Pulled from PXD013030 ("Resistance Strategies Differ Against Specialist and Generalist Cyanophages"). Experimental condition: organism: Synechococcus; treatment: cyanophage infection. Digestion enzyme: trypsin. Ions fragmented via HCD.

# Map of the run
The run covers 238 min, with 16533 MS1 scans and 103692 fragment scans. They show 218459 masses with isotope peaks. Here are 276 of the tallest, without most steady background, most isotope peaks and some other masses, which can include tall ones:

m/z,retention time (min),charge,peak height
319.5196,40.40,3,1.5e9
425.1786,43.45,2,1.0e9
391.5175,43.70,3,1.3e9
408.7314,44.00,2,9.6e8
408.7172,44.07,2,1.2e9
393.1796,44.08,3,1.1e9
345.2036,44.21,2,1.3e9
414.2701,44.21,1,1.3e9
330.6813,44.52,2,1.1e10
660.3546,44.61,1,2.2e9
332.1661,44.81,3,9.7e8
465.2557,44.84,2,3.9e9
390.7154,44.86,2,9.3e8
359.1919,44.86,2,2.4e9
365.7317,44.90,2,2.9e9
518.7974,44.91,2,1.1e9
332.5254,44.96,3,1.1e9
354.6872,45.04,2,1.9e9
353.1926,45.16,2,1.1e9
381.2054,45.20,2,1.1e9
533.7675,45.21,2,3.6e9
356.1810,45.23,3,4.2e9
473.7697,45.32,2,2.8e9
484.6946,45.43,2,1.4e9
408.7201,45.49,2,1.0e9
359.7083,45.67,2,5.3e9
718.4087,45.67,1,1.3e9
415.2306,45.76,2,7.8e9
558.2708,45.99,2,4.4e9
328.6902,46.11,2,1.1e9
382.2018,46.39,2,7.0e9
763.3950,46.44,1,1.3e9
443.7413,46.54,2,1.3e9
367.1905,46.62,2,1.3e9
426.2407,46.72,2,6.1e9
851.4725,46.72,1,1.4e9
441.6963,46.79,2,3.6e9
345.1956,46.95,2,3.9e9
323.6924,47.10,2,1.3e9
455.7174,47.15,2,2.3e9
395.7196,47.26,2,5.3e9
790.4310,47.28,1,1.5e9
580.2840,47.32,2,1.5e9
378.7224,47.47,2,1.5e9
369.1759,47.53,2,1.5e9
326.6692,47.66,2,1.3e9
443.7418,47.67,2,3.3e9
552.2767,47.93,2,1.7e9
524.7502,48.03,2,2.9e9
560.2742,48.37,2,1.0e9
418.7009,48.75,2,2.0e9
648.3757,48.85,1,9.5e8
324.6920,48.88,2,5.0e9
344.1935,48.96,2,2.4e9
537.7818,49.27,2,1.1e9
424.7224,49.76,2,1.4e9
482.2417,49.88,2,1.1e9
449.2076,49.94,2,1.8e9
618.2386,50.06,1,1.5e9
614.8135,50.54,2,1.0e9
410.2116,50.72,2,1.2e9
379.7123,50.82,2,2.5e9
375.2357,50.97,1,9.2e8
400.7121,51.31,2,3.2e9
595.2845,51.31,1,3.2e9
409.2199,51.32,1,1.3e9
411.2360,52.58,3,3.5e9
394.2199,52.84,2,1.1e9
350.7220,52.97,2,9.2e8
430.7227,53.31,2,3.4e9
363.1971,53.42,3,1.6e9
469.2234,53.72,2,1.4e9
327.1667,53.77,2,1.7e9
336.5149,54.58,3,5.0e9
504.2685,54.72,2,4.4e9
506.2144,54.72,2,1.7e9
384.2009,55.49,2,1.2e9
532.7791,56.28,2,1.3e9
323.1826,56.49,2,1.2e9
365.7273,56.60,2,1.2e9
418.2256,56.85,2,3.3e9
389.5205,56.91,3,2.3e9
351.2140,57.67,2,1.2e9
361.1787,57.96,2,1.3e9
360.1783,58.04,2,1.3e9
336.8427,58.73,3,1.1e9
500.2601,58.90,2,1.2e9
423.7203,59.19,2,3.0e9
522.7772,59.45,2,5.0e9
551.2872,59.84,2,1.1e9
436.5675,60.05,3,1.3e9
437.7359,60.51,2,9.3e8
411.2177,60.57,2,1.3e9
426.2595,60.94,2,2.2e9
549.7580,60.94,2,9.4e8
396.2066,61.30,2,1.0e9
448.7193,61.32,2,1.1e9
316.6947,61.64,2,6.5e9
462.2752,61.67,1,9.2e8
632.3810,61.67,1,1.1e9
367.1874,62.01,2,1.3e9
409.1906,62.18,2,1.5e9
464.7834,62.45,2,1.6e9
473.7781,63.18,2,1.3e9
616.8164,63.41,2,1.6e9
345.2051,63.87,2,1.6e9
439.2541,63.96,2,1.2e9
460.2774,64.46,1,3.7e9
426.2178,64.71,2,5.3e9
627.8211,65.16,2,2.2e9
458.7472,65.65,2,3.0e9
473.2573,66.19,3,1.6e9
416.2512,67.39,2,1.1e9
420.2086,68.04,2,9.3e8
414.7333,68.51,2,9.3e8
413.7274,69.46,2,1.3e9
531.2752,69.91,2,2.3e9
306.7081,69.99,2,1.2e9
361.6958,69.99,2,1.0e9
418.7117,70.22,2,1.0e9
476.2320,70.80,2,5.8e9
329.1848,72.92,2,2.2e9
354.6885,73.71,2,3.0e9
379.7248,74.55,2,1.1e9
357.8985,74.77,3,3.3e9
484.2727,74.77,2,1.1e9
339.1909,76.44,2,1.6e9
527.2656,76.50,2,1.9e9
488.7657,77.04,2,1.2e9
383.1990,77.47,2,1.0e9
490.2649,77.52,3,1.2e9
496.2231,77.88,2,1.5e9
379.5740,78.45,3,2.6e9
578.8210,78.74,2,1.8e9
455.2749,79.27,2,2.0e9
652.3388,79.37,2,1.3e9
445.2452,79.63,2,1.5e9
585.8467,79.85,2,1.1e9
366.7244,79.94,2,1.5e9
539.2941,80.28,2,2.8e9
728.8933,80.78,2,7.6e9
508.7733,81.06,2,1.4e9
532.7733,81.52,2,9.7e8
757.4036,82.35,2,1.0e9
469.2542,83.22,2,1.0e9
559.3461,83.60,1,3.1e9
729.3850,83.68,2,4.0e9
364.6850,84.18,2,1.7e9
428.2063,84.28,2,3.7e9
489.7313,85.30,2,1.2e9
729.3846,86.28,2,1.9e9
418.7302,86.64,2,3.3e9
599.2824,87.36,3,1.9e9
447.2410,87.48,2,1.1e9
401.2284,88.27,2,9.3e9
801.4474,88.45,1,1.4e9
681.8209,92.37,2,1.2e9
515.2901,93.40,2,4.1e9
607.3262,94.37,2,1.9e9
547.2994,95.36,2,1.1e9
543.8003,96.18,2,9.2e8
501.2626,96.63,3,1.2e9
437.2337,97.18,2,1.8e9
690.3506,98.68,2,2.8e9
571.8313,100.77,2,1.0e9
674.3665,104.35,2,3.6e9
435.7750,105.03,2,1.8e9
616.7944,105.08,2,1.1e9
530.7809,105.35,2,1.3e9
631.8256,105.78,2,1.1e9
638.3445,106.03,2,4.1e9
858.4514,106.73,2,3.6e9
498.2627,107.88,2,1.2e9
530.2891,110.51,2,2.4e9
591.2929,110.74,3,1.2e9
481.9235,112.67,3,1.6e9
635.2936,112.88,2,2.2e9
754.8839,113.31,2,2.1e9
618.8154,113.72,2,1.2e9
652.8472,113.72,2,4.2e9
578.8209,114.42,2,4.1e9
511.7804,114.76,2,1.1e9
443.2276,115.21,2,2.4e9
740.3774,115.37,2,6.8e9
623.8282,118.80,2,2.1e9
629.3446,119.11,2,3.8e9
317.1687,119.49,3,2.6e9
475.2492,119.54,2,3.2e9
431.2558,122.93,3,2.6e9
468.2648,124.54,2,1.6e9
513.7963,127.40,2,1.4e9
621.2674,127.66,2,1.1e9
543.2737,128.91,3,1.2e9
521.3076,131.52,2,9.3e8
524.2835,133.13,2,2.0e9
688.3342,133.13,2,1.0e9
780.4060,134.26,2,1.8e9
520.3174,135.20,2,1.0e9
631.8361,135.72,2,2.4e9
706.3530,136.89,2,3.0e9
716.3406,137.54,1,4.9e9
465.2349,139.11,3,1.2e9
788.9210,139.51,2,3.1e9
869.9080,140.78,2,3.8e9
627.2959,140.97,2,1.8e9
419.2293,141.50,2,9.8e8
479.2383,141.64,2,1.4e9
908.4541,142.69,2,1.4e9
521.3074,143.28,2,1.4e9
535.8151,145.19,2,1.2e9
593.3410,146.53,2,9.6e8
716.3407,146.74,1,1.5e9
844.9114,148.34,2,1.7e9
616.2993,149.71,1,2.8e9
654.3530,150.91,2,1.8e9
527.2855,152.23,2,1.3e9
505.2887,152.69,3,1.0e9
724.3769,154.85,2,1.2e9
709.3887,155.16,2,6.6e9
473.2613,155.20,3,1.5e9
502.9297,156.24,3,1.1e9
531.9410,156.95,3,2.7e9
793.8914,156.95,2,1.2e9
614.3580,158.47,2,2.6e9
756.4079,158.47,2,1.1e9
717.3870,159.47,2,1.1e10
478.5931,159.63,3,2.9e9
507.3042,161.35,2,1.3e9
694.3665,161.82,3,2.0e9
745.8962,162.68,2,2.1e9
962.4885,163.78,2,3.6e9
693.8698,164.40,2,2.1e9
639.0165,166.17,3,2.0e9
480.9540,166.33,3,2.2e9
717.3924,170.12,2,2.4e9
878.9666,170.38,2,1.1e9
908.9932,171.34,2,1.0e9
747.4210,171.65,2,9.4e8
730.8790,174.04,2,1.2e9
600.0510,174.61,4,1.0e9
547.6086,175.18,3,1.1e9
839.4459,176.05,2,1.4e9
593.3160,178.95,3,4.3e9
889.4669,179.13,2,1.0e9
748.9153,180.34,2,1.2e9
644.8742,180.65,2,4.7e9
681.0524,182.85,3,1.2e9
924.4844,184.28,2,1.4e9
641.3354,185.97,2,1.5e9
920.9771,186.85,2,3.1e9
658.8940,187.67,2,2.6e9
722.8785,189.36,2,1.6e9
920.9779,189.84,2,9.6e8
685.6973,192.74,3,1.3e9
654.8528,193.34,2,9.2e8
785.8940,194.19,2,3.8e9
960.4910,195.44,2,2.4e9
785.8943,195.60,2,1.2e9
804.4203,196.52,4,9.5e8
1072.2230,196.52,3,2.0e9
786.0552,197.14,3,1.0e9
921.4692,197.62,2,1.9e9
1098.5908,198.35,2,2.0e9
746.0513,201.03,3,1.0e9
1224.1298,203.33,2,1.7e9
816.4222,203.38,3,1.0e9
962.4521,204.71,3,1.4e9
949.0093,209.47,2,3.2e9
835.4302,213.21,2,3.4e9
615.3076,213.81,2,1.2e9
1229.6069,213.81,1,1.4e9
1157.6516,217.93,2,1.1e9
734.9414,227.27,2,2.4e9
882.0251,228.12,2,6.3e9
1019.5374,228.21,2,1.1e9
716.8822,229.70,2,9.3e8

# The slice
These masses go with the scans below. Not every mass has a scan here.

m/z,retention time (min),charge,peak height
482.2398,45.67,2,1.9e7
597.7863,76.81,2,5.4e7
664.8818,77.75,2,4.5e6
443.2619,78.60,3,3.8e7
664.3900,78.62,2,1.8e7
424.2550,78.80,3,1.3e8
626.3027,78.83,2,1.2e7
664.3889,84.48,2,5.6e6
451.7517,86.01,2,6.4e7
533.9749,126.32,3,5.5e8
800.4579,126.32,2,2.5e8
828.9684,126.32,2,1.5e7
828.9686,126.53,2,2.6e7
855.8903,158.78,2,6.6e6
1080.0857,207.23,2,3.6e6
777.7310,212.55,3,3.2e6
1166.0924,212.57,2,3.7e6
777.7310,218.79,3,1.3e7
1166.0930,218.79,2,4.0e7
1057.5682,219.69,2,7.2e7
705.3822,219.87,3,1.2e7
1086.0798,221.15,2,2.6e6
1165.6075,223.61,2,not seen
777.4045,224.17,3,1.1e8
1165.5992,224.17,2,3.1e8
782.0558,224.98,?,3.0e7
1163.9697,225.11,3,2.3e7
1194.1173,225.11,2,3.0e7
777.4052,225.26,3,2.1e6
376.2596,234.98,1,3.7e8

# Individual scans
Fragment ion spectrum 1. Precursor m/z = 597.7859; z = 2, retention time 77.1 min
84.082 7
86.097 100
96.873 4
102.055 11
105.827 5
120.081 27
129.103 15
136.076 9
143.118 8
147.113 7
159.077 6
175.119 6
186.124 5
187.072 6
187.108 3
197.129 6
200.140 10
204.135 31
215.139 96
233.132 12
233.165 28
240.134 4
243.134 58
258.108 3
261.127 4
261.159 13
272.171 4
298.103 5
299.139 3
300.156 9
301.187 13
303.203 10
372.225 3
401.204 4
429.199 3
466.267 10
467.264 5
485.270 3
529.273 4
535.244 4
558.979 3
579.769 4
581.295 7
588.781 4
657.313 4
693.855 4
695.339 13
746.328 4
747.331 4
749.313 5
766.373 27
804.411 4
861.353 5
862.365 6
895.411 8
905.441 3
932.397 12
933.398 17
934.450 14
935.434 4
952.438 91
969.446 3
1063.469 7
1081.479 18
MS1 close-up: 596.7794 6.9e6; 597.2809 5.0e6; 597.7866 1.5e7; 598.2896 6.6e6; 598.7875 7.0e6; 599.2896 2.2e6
Peptide call: LEGEANDYVGK 99%
Assignments:
86.097	imm. L/I
215.139	a2
952.438	y9
243.134	b2
204.135	y2
766.373	y7
1081.479	y10
129.103	y1-H2O
695.339	y6
102.055	imm. E
466.267	y4
303.203	y3
136.076	imm. Y
300.156	b3
895.411	y8
147.113	y1
1063.469	y10-H2O
84.082	imm. K-NH3
581.295	y5
187.072	int(EG)
159.077	int(EG-CO)
186.124	y2-H2O
401.204	a4
588.781	precursor-H2O²⁺
429.199	b4
258.108	int(GEA)
187.108	y2-NH3

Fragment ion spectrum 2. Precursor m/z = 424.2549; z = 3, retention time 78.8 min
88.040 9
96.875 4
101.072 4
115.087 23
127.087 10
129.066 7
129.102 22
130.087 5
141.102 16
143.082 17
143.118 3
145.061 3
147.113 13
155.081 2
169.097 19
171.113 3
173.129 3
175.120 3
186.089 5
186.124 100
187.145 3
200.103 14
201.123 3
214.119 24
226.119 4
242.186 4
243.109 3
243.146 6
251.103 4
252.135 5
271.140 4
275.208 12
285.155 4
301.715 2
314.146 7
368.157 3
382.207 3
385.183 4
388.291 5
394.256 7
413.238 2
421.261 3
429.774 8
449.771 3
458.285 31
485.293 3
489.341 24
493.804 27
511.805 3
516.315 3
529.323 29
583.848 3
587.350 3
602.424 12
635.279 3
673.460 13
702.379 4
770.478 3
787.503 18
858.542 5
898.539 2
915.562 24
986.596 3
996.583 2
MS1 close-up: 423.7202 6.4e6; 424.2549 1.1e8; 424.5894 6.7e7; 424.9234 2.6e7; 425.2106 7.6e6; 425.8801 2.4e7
Peptide call: NVAAGANAITLKK 99%
Assignments:
186.124	a2
458.285	y9²⁺
529.323	y11²⁺
493.804	y10²⁺
915.562	y9
489.341	y4
214.119	b2
115.087	int(AA-CO)
129.102	y1-H2O
787.503	y7
143.082	int(AA)
200.103	int(AAG)
673.460	y6
147.113	y1
602.424	y5
275.208	y2
429.774	y8²⁺
394.256	y7²⁺
314.146	int(AGAN)
129.066	int(AG)
130.087	y1-NH3
388.291	y3
858.542	y8
186.089	int(AN)
101.072	int(AG-CO)
271.140	int(AAGA)
285.155	b3
242.186	int(LK)
243.109	int(GAN)
485.293	y10-NH3²⁺
449.771	y9-NH3²⁺
143.118	int(VA-CO)
986.596	y10
421.261	y8-NH3²⁺
171.113	int(VA)
770.478	y7-NH3
898.539	y9-NH3
301.715	y5²⁺

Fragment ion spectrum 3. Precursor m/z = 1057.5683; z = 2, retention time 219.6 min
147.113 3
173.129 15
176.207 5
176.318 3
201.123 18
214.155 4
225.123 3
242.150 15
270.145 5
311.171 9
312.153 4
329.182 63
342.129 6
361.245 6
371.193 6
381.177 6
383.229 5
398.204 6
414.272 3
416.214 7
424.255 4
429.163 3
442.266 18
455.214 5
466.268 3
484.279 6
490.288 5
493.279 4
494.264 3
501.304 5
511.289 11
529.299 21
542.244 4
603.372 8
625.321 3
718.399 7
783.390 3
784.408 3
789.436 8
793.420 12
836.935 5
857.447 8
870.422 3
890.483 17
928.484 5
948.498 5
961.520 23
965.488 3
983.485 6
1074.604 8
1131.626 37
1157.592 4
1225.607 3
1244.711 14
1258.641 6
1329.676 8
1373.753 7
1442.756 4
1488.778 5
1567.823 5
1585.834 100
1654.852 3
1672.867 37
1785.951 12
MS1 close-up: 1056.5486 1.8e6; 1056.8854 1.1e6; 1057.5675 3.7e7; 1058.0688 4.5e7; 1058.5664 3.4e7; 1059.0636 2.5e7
Peptide call: SLQLSPDELGLATADLETLK 99%
Assignments:
1585.834	y15
329.182	b3
1131.626	y11
1672.867	y16
961.520	y9
529.299	b5
201.123	b2
442.266	b4
890.483	y8
242.150	int(LQ)
173.129	a2
1244.711	y12
793.420	y15²⁺
1785.951	y17
511.289	b5-H2O
311.171	b3-H2O
603.372	y5
789.436	y7
1074.604	y10
718.399	y6
1373.753	y13
361.245	y3
342.129	int(PDE)
455.214	int(PDEL)
1567.823	y15-H2O
1488.778	y14
836.935	y16²⁺
490.288	y4
501.304	a5
948.498	y18-H2O²⁺
214.155	int(LQ-CO)
312.153	b3-NH3
424.255	b4-H2O
870.422	b8
625.321	int(PDELGL)
414.272	a4
1654.852	y16-H2O
147.113	y1
784.408	y15-H2O²⁺
429.163	int(SPDE)
965.488	b9-H2O
Further peaks fit a co-eluting peptide: NLFADLLATTQAPSATATGPR/2 at m/z 1058.56, with y9 857.447, y10 928.484, y12 1157.592, y13 1258.641, y14 1329.676, y15 1442.756

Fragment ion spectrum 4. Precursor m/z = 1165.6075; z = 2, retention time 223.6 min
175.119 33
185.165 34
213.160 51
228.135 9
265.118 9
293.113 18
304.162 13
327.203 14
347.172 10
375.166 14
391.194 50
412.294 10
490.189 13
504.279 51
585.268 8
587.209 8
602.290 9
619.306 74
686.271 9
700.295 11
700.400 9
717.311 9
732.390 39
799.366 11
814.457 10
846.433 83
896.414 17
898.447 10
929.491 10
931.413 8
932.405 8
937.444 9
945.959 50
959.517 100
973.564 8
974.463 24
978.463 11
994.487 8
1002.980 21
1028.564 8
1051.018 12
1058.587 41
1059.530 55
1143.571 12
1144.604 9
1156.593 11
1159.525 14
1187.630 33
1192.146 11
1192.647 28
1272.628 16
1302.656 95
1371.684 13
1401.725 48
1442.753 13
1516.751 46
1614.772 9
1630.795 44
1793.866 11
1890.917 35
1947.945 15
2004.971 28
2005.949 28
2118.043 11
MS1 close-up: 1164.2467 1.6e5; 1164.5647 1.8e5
Peptide call: IVLGGPYNDVDEVLNLDLSER 90%
Assignments:
959.517	y8
1302.656	y11
846.433	y7
619.306	y5
1059.530	y19²⁺
213.160	b2
504.279	y4
391.194	y3
945.959	y16²⁺
1401.725	y12
1516.751	y13
1630.795	y14
1058.587	y9
732.390	y6
1890.917	y16
185.165	a2
175.119	y1
1187.630	y10
2004.971	y18
974.463	y17²⁺
1002.980	y18²⁺
1947.945	y17
375.166	int(PYN)
327.203	int(VLN)
304.162	y2
1371.684	b13
1143.571	b11
1051.018	y19-NH3²⁺
2118.043	y19
1156.593	precursor-H2O²⁺
1793.866	y15
937.444	y16-NH3²⁺
228.135	int(LN)
700.400	b7

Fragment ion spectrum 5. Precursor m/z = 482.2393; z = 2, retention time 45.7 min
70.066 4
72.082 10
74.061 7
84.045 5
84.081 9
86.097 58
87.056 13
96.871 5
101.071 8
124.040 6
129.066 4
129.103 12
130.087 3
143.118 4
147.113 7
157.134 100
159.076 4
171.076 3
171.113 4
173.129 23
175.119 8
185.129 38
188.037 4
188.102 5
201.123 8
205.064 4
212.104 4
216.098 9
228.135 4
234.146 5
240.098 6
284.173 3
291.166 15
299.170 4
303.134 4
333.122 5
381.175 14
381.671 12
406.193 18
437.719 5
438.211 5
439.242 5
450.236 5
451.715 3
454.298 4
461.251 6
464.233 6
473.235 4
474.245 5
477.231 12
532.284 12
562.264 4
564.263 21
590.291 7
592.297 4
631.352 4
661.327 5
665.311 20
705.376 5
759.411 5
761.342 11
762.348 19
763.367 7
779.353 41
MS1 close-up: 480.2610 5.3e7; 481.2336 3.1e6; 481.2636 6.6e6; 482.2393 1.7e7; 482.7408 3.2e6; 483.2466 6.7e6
Peptide call: GM[Oxidation]QVAAASGR 60%
Assignments:
532.284	y6
72.082	imm. V
175.119	y1
101.071	imm. Q
461.251	y5
84.045	imm. Q-NH3
450.236	precursor-CH4SO²⁺
333.122	b3
759.411	y8
473.235	precursor-H2O²⁺
205.064	b2
631.352	y7

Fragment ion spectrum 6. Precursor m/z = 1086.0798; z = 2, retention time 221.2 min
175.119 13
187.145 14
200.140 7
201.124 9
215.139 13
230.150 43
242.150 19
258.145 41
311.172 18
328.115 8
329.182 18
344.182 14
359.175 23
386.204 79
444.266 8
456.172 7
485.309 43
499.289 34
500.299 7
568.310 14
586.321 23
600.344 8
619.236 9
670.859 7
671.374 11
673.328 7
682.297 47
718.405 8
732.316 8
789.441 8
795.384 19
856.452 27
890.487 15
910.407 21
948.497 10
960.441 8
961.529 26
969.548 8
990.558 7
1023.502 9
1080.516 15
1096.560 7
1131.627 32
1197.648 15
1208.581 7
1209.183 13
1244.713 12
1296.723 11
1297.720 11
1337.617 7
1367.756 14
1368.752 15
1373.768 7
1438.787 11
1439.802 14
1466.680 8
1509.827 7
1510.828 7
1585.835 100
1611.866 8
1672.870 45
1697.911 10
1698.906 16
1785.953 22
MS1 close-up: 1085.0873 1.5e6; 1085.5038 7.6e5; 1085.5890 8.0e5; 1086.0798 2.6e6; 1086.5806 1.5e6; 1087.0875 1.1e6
Against scan 3, the neutral mass is about 57.02 Da heavier. Shared peaks include that scan's y8, y9, y11, y12, y13, y15, y16 and y17. Moved by the same mass: that scan's b2 to 258.145, b3 to 386.204, b4 to 499.289, b5 to 586.321.
Peptide call: [Carbamidomethyl]-SLQLSPDELGLATADLETLK 70%
Assignments:
1585.835	y15
386.204	b3
1672.870	y16
230.150	a2
258.145	b2
499.289	b4
1131.627	y11
961.529	y9
586.321	b5
1785.953	y17
242.150	int(LQ)
311.172	int(QLS-H2O)
329.182	int(QLS)
1080.516	b10-NH3
890.487	y8
344.182	int(LET)
568.310	b5-H2O
187.145	int(TL-CO)
215.139	int(TL)
1244.713	y12
948.497	y18-H2O²⁺
1023.502	b9-NH3
201.124	int(LS)
718.405	y6
789.441	y7
1373.768	y13

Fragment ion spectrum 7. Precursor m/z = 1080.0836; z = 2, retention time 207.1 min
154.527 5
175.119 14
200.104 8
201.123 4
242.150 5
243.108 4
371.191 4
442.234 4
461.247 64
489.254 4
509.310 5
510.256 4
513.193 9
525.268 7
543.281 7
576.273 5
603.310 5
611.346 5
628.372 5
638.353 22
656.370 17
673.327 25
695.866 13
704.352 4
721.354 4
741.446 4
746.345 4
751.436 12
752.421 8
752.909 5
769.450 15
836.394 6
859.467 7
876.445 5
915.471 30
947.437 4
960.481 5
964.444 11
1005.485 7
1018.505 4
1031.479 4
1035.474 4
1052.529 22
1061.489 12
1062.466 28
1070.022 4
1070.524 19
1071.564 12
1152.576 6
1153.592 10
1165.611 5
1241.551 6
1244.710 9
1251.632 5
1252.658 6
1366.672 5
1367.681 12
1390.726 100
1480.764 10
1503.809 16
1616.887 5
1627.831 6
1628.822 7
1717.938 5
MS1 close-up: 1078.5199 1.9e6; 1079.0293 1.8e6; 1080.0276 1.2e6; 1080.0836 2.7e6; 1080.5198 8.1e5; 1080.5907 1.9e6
Peptide call: AGALETLLPQLHPSELWQR 99%
Assignments:
1390.726	y11
915.471	y7
638.353	b7-H2O
1052.529	y8
656.370	b7
1503.809	y12
769.450	b8
175.119	y1
695.866	y11²⁺
1071.564	precursor-NH3²⁺
751.436	b8-H2O
1244.710	b12
752.421	y12²⁺
200.104	b3
525.268	b6-H2O
543.281	b6
859.467	y14²⁺
1165.611	y9
1616.887	y13
628.372	a7
242.150	int(QL)
1717.938	y14
442.234	b5
489.254	y3
371.191	int(GALE)

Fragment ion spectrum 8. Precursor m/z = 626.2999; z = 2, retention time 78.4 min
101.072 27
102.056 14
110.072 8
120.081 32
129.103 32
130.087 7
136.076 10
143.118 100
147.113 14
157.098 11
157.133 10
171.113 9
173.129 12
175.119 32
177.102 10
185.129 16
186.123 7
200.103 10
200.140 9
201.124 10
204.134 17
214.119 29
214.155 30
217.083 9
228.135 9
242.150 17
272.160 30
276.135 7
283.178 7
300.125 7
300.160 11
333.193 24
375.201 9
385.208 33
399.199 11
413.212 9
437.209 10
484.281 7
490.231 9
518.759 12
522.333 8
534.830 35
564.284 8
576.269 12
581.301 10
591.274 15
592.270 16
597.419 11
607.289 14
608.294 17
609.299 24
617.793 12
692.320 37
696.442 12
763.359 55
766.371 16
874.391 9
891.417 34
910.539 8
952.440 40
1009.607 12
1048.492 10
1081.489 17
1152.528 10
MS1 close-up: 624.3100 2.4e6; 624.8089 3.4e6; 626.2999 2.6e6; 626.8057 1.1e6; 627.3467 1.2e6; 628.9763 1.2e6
Against scan 1, this peptide measures about 57.03 Da heavier. Recurring here: that scan's y1, y2, y5, y7, y9 and y10. Shifted by that mass: that scan's b2 to 300.160.
Peptide call: [Carbamidomethyl]-LEGEANDYVGK 85%
Assignments:
143.118	a1
952.440	y9
129.103	y1-H2O
272.160	a2
1081.489	y10
204.134	y2
766.371	y7
102.056	imm. E
147.113	y1
617.793	precursor-NH3²⁺
300.160	b2
581.301	y5
136.076	imm. Y
171.113	b1
130.087	y1-NH3
186.123	y2-H2O

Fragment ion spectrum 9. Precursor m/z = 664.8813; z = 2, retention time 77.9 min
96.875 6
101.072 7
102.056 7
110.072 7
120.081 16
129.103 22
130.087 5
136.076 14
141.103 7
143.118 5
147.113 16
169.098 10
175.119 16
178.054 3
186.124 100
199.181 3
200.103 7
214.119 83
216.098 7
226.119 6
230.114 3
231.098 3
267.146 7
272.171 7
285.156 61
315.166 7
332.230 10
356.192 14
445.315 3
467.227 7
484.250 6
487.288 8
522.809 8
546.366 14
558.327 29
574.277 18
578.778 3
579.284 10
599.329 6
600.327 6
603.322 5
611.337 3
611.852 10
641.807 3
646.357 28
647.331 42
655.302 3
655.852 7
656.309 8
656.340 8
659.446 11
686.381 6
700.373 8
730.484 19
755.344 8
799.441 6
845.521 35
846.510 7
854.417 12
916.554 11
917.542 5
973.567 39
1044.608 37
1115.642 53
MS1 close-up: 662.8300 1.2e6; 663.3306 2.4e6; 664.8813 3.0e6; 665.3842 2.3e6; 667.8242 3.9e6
Relative to scan 2, the neutral mass is about 58.01 Da heavier. Recurring here: scan 2's b2, b3 and y1. Moved by the same mass, divided by the ion's charge: scan 2's y7 to 845.521, y8 to 916.554, y9 to 973.567, y9²⁺ to 487.288, y10 to 1044.608.
Peptide call: NVAAGANAITLK[Carboxymethyl]K 65%
Assignments:
186.124	a2
214.119	b2
285.156	b3
1115.642	y11
973.567	y9
1044.608	y10
845.521	y7
558.327	y11²⁺
129.103	y1-H2O
147.113	y1
356.192	b4
916.554	y8
487.288	y9²⁺
522.809	y10²⁺
267.146	b3-H2O
200.103	int(AAG)
467.227	b6-NH3
484.250	b6
130.087	y1-NH3

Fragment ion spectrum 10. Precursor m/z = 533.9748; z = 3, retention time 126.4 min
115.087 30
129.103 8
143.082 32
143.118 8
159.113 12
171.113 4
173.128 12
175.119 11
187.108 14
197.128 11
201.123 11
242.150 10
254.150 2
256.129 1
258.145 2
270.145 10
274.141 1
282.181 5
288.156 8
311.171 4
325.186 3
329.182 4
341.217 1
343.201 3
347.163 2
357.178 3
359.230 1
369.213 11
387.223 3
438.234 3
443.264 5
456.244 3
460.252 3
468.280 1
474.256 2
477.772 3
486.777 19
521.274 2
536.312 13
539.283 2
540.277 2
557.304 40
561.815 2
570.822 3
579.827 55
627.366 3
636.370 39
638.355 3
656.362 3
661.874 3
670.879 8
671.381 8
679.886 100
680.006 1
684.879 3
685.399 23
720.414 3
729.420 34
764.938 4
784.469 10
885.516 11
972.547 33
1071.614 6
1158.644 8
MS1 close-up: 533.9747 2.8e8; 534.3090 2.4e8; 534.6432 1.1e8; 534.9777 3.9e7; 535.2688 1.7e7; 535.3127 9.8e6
Peptide call: AAVSLSVSTVKPLGDR 99%
Assignments:
679.886	y13²⁺
579.827	y11²⁺
557.304	y5
636.370	y12²⁺
729.420	y14²⁺
972.547	y9
143.082	b2
115.087	a2
685.399	y6
486.777	y9²⁺
187.108	int(VS)
536.312	y10²⁺
173.128	int(SL-CO)
159.113	int(VS-CO)
175.119	y1
885.516	y8
201.123	int(SL)
784.469	y7
270.145	int(SLS-H2O)
242.150	b3
671.381	y13-H2O²⁺ 13C
670.879	y13-H2O²⁺
288.156	int(SLS)
1158.644	y11
143.118	int(AV-CO)
1071.614	y10
443.264	y8²⁺
311.171	b4-H2O
764.938	y15²⁺
171.113	int(AV)
329.182	b4
720.414	y14-H2O²⁺
387.223	int(VSLS)
570.822	y11-H2O²⁺
343.201	y6²⁺
477.772	y9-H2O²⁺
460.252	y4
258.145	int(AVS)
540.277	y5-NH3
347.163	y3
274.141	int(SVS)
256.129	int(SVS-H2O)

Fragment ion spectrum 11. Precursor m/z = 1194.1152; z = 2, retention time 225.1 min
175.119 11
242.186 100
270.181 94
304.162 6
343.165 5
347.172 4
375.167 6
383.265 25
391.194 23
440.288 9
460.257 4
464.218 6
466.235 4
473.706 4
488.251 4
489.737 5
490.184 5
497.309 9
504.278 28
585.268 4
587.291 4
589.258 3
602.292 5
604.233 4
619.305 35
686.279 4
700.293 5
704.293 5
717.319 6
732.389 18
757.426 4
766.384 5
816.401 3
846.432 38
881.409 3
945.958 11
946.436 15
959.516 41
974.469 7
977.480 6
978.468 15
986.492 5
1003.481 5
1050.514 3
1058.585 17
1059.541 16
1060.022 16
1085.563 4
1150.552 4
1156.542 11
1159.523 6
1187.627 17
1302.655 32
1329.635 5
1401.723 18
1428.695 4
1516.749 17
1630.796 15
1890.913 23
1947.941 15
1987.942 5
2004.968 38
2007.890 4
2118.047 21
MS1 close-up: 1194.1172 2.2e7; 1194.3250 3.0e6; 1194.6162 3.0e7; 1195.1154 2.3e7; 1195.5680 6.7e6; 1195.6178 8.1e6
Relative to scan 4, the neutral mass is about 57.02 Da heavier. Recurring here: that scan's y13, y14, y16, y16²⁺, y17, y17²⁺, y18 and y19. Shifted by that mass: scan 4's b2 to 270.181, b7 to 757.426, b13 to 1428.695.
Peptide call: [Carbamidomethyl]-IVLGGPYNDVDEVLNLDLSER 65%
Assignments:
242.186	a2
270.181	b2
959.516	y8
2004.968	y18
846.432	y7
619.305	y5
1302.655	y11
504.278	y4
383.265	b3
1890.913	y16
391.194	y3
2118.047	y19
732.389	y6
1401.723	y12
1058.585	y9
1516.749	y13
1187.627	y10
1947.941	y17
1630.796	y14
175.119	y1
945.958	y16²⁺
497.309	b5
440.288	b4
974.469	y17²⁺
375.167	int(PYN)
304.162	y2
986.492	b9
1329.635	b12
1987.942	y18-NH3
704.293	int(PYNDVD)
1085.563	b10
1428.695	b13
757.426	b7
589.258	int(PYNDV)
1050.514	y19-H2O²⁺

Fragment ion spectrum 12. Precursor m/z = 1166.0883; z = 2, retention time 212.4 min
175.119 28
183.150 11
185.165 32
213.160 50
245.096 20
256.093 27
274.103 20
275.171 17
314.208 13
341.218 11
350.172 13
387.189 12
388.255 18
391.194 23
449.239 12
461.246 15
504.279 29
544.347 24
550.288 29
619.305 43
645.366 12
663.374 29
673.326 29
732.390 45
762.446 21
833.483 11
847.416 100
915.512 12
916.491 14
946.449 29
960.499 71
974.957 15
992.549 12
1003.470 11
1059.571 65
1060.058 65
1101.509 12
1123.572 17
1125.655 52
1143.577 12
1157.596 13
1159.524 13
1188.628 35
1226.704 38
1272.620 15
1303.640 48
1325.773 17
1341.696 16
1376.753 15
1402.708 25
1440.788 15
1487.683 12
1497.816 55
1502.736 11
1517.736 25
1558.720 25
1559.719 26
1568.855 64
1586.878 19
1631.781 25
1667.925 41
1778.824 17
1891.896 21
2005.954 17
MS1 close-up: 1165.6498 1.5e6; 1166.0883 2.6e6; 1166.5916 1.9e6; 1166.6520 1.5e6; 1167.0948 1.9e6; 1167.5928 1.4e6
Relative to scan 4, this peptide measures about 0.96 Da heavier. Recurring here: scan 4's b2, b11, y1, y3, y4, y5 and y6. Moved by the same mass: scan 4's y8 to 960.499, y9 to 1059.571, y11 to 1303.640, y12 to 1402.708, y13 to 1517.736.
Peptide call: IVLGGPYNDVDEVLN[Deamidated]LDLSER 99%
Assignments:
847.416	y7
960.499	y8
1059.571	y9
213.160	b2
1303.640	y11
732.390	y6
619.305	y5
185.165	a2
504.279	y4
946.449	y16²⁺
175.119	y1
1631.781	y14
1402.708	y12
1517.736	y13
391.194	y3
1891.896	y16
2005.954	y18
974.957	y17²⁺
1272.620	b12
1143.577	b11
1003.470	y18²⁺

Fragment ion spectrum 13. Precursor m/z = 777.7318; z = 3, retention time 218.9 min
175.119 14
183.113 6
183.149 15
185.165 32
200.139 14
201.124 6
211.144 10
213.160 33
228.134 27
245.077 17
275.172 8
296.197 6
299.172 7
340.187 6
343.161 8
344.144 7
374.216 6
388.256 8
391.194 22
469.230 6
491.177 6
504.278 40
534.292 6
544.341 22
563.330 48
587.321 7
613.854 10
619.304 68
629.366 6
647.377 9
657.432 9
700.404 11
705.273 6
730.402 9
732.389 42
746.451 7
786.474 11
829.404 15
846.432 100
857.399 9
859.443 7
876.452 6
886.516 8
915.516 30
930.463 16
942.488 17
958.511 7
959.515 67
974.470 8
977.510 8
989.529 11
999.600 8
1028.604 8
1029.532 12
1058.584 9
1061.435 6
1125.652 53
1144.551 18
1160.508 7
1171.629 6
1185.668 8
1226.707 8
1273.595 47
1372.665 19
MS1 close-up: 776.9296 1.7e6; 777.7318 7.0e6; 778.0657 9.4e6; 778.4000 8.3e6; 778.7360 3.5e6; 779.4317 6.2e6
The same neutral mass as scan 12, at another charge, but 6 min later. A modification may sit on another residue here, which would move the fragments between the two sites. Recurring here: scan 12's b2, y1, y3, y4, y5 and y6.
Peptide call: IVLGGPYN[Deamidated]DVDEVLNLDLSER 90%
Assignments:
846.432	y7
619.304	y5
959.515	y8
1273.595	b12
732.389	y6
504.278	y4
213.160	b2
185.165	a2
228.134	int(LN)
391.194	y3
1372.665	b13
1144.551	b11
942.488	y8-NH3
245.077	int(DE)
930.463	b9
829.404	y7-NH3
200.139	int(LN-CO)
175.119	y1
1029.532	b10
700.404	b7
1058.584	y9
343.161	int(NLD)
344.144	int(VDE)
201.124	int(LS)
183.113	int(LS-H2O)
705.273	int(PYN[Deamidated]DVD)
491.177	int(PYN[Deamidated]D)

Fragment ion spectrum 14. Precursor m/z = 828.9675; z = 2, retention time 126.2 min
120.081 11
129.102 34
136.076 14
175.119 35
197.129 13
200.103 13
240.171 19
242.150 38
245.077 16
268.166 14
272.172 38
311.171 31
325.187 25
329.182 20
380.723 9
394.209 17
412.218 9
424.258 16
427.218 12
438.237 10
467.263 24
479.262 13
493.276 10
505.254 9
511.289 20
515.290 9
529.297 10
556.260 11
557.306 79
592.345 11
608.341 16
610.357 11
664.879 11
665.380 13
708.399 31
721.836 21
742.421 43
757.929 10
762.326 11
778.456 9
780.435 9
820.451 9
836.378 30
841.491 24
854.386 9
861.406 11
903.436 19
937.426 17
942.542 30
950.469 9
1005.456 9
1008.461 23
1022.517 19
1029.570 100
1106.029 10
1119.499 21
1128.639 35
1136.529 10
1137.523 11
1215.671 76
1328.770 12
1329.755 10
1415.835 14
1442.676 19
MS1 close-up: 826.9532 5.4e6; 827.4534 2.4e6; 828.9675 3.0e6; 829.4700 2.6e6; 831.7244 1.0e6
Against scan 10, this peptide measures about 57.02 Da heavier. The peaks in common include that scan's b3, b4, y1 and y5. Shifted by that mass, divided by the ion's charge: that scan's y6 to 742.421, y7 to 841.491, y8 to 942.542, y9 to 1029.570, y9²⁺ to 515.290.
Peptide call: AAVSLSVSTVK[Carbamidomethyl]PLGDR 75%
Assignments:
1029.570	y9
557.306	y5
1215.671	y11
742.421	y6
242.150	b3
1128.639	y10
175.119	y1
311.171	b4-H2O
708.399	y13²⁺
942.542	y8
841.491	y7
329.182	b4
511.289	b6-H2O
608.341	y11²⁺
424.258	b5-H2O
268.166	int(PLG)
665.380	y12²⁺ 13C
1328.770	y12
664.879	y12²⁺
610.357	b7-H2O
757.929	y14²⁺
529.297	b6
820.451	precursor-NH3²⁺
515.290	y9²⁺

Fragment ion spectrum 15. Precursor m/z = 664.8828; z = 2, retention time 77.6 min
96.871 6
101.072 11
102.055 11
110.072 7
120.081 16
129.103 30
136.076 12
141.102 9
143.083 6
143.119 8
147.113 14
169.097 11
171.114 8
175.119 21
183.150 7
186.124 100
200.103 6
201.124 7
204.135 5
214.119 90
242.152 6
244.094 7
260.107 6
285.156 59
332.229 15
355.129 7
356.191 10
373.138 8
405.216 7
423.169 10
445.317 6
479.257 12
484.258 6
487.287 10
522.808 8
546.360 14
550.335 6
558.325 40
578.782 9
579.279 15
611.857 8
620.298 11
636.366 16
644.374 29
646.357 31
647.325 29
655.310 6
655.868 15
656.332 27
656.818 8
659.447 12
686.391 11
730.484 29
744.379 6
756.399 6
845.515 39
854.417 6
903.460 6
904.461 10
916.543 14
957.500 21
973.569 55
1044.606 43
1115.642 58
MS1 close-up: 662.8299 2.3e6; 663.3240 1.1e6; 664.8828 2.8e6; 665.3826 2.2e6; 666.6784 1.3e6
Against scan 2, the neutral mass is about 58.01 Da heavier. The peaks in common include scan 2's b2, b3 and y1. Moved by the same mass, divided by the ion's charge: that scan's y7 to 845.515, y8 to 916.543, y9 to 973.569, y9²⁺ to 487.287, y10 to 1044.606.
Peptide call: NVAAGANAITLK[Carboxymethyl]K 70%
Assignments:
186.124	a2
214.119	b2
285.156	b3
1115.642	y11
973.569	y9
1044.606	y10
558.325	y11²⁺
845.515	y7
129.103	y1-H2O
147.113	y1
916.543	y8
356.191	b4
487.287	y9²⁺
522.808	y10²⁺
143.119	int(VA-CO)
171.114	int(VA)
143.083	int(AA)
242.152	int(VAA)
200.103	int(AAG)

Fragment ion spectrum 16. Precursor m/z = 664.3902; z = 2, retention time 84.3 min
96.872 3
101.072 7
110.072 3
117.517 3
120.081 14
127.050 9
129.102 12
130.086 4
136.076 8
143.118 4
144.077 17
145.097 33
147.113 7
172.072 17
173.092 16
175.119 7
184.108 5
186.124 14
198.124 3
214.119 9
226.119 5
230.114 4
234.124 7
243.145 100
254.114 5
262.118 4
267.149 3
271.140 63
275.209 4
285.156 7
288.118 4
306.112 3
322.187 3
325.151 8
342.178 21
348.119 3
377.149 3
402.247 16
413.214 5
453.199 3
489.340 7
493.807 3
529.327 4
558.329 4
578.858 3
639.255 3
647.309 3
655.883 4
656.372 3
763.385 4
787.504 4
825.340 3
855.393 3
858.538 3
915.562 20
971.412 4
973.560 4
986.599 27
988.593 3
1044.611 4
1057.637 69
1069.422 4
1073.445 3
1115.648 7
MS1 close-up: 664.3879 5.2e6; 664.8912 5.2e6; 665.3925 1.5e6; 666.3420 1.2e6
Compared with scan 2, the neutral mass is about 57.02 Da heavier. Recurring here: that scan's y2, y4, y7, y8, y9, y10, y10²⁺ and y11²⁺. Shifted by that mass: that scan's b2 to 271.140, b3 to 342.178.
Peptide call: [Carbamidomethyl]-NVAAGANAITLKK 75%
Assignments:
243.145	a2
1057.637	y11
271.140	b2
986.599	y10
342.178	b3
915.562	y9
144.077	a1
172.072	b1
129.102	y1-H2O
325.151	b3-NH3
147.113	y1
489.340	y4
413.214	b4
254.114	b2-NH3
529.327	y11²⁺
787.504	y7
130.086	y1-NH3
275.209	y2
493.807	y10²⁺
858.538	y8
578.858	y12²⁺

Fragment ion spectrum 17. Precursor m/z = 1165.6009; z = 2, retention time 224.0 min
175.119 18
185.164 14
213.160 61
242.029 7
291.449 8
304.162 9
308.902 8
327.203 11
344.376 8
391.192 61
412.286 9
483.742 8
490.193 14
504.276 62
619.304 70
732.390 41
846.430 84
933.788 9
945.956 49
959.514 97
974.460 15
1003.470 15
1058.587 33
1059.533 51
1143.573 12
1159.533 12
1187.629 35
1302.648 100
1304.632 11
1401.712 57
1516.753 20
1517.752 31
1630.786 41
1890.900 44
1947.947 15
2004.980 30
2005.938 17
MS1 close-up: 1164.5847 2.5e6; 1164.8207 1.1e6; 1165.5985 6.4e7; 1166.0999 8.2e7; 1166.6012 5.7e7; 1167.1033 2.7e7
The same precursor as scan 4 and at about the same time. The peaks in common include that scan's y13, y14, y16, y16²⁺, y17, y17²⁺, y18 and y19²⁺.
Peptide call: IVLGGPYNDVDEVLNLDLSER 99%
Assignments:
1302.648	y11
959.514	y8
846.430	y7
619.304	y5
504.276	y4
391.192	y3
213.160	b2
1401.712	y12
1059.533	y19²⁺
945.956	y16²⁺
1890.900	y16
732.390	y6
1630.786	y14
1187.629	y10
1058.587	y9
1517.752	y13 13C
2004.980	y18
1516.753	y13
175.119	y1
974.460	y17²⁺
1947.947	y17
490.193	int(PYND)
185.164	a2
1143.573	b11
327.203	int(VLN)
304.162	y2

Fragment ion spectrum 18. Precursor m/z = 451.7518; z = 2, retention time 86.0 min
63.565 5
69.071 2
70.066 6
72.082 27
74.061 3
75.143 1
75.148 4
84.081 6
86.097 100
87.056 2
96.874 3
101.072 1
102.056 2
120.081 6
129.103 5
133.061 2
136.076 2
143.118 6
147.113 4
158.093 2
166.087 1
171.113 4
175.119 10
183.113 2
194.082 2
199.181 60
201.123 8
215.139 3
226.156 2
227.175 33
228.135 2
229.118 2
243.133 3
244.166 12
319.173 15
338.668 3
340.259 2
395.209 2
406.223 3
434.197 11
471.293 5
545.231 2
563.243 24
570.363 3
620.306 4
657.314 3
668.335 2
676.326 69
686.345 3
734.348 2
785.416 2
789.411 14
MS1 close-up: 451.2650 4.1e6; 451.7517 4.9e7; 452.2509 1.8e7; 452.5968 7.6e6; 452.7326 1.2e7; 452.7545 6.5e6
Peptide call: ILLEDGSR 99%
Assignments:
86.097	imm. L/I
676.326	y6
199.181	a2
227.175	b2
563.243	y5
319.173	y3
789.411	y7
434.197	y4
175.119	y1
338.668	y6²⁺
243.133	int(LE)
215.139	int(LE-CO)
545.231	y5-H2O
395.209	y7²⁺
340.259	b3
102.056	imm. E
158.093	y1-NH3
Further peaks fit a co-eluting peptide: GGQKVDTVVGAVPK/3 at m/z 452.26, with y1 147.113, y2 244.166, y5 471.293, y6 570.363, b7 686.345, b8 785.416

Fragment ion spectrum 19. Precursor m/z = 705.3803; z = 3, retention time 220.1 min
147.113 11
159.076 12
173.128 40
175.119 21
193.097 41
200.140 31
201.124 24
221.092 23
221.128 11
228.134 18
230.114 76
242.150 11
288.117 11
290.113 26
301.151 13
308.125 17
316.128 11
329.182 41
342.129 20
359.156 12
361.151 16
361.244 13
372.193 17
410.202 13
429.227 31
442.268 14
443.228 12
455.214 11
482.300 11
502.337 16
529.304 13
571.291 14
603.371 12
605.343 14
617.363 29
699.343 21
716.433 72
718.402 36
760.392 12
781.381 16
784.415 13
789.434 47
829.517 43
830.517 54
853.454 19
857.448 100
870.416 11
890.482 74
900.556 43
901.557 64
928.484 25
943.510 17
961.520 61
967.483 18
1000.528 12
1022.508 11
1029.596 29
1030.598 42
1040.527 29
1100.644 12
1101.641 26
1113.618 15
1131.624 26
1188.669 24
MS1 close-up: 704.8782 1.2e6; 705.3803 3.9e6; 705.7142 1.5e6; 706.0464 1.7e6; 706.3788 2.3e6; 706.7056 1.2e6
The same neutral mass as scan 3, at another charge and at about the same time. The peaks in common include that scan's y1, y3, y5, y6, y7, y8, y9 and y11.
Peptide call: SLQLSPDELGLATADLETLK 99%
Assignments:
890.482	y8
961.520	y9
789.434	y7
329.182	b3
173.128	a2
718.402	y6
1040.527	b10
1131.624	y11
201.124	b2
342.129	int(PDE)
943.510	y9-H2O
1113.618	y11-H2O
442.268	b4
361.244	y3
784.415	y15-H2O²⁺
529.304	b5
603.371	y5
359.156	int(ATAD)
288.117	int(TAD)
1022.508	b10-H2O
147.113	y1
242.150	int(GLA)
455.214	int(PDEL)
870.416	b8
Further peaks fit a co-eluting peptide: GYSAEAIVDTILR/2 at m/z 704.38, with y1 175.119, b2 221.092, b3 308.125, y4 502.337, y5 617.363, y6 716.433, y7 829.517, y8 900.556, y9 1029.596

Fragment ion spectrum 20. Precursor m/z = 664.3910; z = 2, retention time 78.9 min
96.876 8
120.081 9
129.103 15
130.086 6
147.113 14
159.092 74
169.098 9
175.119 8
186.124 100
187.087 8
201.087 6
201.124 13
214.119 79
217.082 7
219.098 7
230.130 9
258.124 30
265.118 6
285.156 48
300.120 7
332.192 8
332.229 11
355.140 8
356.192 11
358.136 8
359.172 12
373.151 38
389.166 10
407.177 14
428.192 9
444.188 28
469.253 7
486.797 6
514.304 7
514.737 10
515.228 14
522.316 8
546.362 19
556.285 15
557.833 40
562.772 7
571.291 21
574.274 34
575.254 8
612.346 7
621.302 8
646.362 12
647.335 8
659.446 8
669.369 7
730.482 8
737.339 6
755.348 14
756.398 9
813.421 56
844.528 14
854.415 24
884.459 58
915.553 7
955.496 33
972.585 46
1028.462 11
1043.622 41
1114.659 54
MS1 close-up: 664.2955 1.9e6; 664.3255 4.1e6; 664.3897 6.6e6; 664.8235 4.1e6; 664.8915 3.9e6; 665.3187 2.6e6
Against scan 2, the neutral mass is about 57.02 Da heavier. Shared peaks include that scan's b2, b3 and y1. Moved by the same mass: scan 2's y2 to 332.229, y4 to 546.362, y5 to 659.446, y6 to 730.482, y7 to 844.528.
Peptide call: NVAAGANAITLK[Carbamidomethyl]K 90%
Assignments:
186.124	a2
214.119	b2
1114.659	y11
285.156	b3
972.585	y9
1043.622	y10
557.833	y11²⁺
546.362	y4
129.103	y1-H2O
147.113	y1
844.528	y7
356.192	b4
332.229	y2
730.482	y6
522.316	y10²⁺
659.446	y5
130.086	y1-NH3
486.797	y9²⁺

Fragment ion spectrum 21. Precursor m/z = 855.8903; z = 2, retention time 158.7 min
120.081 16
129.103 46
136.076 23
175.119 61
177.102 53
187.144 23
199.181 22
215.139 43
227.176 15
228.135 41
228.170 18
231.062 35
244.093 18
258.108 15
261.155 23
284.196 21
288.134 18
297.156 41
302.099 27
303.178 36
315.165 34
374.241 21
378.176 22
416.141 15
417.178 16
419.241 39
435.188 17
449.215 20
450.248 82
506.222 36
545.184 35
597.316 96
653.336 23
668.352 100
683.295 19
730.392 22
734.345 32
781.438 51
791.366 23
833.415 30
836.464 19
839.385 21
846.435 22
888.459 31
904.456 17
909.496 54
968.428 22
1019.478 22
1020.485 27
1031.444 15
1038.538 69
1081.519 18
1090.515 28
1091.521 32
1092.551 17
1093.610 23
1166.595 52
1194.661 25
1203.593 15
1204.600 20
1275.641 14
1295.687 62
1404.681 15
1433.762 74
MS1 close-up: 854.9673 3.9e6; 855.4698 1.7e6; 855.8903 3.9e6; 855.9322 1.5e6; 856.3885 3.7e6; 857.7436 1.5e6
Peptide call: DDANEQEQLAFFQR 99%
Assignments:
668.352	y5
597.316	y4
450.248	y3
1038.538	y8
175.119	y1
909.496	y7
1166.595	y9
781.438	y6
303.178	y2
545.184	b5
231.062	b2
302.099	b3
120.081	imm. F
416.141	b4

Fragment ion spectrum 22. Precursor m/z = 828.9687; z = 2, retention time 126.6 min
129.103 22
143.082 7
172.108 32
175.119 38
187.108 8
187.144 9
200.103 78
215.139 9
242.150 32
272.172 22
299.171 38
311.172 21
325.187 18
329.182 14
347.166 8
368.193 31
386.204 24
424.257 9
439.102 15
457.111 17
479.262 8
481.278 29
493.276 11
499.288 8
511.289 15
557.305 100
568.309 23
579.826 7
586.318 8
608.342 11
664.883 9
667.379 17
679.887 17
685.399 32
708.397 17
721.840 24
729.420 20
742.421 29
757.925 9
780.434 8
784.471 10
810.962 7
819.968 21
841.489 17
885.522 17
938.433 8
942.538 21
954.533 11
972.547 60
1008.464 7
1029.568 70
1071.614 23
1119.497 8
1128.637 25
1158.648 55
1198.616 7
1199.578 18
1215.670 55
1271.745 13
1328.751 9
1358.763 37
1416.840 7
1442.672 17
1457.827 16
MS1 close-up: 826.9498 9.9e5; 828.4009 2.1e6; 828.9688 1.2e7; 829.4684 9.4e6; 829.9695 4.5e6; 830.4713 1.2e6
Against scan 10, the neutral mass is about 57.02 Da heavier. Shared peaks include that scan's y5, y7, y8, y10, y11, y11²⁺, y13²⁺ and y14²⁺. Shifted by that mass: scan 10's b2 to 200.103, b3 to 299.171, b4 to 386.204.
Peptide call: [Carbamidomethyl]-AAVSLSVSTVKPLGDR 70%
Assignments:
557.305	y5
200.103	b2
972.547	b10
1158.648	y11
175.119	y1
299.171	b3
1358.763	y13
685.399	b7
172.108	a2
368.193	b4-H2O
481.278	b5-H2O
386.204	b4
1071.614	y10
568.309	b6-H2O
819.968	precursor-H2O²⁺
729.420	y14²⁺
885.522	y8
679.887	y13²⁺
667.379	b7-H2O
1457.827	y14
1271.745	y12
954.533	b10-H2O
784.471	y7
499.288	b5
586.318	b6
347.166	y3
187.108	int(VS)
579.826	y11²⁺

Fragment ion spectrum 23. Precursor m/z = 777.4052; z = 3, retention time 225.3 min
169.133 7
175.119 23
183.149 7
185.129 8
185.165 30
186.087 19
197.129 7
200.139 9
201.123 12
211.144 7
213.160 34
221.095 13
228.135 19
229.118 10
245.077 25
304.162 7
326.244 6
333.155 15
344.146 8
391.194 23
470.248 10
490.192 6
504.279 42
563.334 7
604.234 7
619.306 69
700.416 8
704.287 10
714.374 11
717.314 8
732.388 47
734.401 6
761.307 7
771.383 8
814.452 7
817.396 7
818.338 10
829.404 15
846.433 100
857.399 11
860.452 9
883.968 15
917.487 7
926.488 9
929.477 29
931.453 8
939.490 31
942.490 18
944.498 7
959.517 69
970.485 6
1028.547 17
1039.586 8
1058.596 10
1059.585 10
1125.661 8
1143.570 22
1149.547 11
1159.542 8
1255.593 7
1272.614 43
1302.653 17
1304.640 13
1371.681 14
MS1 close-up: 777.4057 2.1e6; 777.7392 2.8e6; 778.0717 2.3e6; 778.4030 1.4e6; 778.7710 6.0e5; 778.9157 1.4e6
The same neutral mass as scan 17, at another charge. Recurring here: that scan's y2, y3, y4, y5, y6, y7, y8 and y11.
Peptide call: IVLGGPYNDVDEVLNLDLSER 99%
Assignments:
846.433	y7
959.517	y8
619.306	y5
732.388	y6
1272.614	b12
504.279	y4
213.160	b2
185.165	a2
929.477	b9
245.077	int(DE)
391.194	y3
175.119	y1
1143.570	b11
228.135	int(LN)
942.490	y8-NH3
1028.547	b10
1302.653	y11
829.404	y7-NH3
1371.681	b13
201.123	int(LS)
714.374	y6-H2O
704.287	int(PYNDVD)
229.118	int(EV)
200.139	int(LN-CO)
344.146	int(VDE)
304.162	y2
1255.593	b12-NH3
814.452	b8
490.192	int(PYND)
326.244	b3

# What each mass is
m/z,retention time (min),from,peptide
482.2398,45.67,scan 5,GM[Oxidation]QVAAASGR (uncertain)
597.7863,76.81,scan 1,LEGEANDYVGK
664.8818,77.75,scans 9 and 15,NVAAGANAITLK[Carboxymethyl]K (uncertain)
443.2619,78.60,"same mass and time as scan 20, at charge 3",NVAAGANAITLK[Carbamidomethyl]K
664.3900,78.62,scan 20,NVAAGANAITLK[Carbamidomethyl]K
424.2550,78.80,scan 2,NVAAGANAITLKK
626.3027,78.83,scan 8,[Carbamidomethyl]-LEGEANDYVGK
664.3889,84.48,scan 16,[Carbamidomethyl]-NVAAGANAITLKK (uncertain)
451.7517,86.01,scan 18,ILLEDGSR
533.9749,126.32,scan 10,AAVSLSVSTVKPLGDR
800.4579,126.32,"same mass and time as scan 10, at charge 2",AAVSLSVSTVKPLGDR
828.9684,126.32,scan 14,AAVSLSVSTVK[Carbamidomethyl]PLGDR (uncertain)
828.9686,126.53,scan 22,[Carbamidomethyl]-AAVSLSVSTVKPLGDR (uncertain)
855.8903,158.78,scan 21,DDANEQEQLAFFQR
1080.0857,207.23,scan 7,AGALETLLPQLHPSELWQR
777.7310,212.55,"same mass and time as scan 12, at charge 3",IVLGGPYNDVDEVLN[Deamidated]LDLSER
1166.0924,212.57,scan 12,IVLGGPYNDVDEVLN[Deamidated]LDLSER
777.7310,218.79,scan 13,IVLGGPYN[Deamidated]DVDEVLNLDLSER
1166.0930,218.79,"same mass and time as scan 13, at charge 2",IVLGGPYN[Deamidated]DVDEVLNLDLSER
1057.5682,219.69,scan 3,SLQLSPDELGLATADLETLK
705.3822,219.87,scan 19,SLQLSPDELGLATADLETLK
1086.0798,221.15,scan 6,[Carbamidomethyl]-SLQLSPDELGLATADLETLK (uncertain)
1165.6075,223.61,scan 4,IVLGGPYNDVDEVLNLDLSER
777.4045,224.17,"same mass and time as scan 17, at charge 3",IVLGGPYNDVDEVLNLDLSER
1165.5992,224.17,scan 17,IVLGGPYNDVDEVLNLDLSER
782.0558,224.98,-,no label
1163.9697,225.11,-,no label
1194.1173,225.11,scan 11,[Carbamidomethyl]-IVLGGPYNDVDEVLNLDLSER (uncertain)
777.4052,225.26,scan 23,IVLGGPYNDVDEVLNLDLSER
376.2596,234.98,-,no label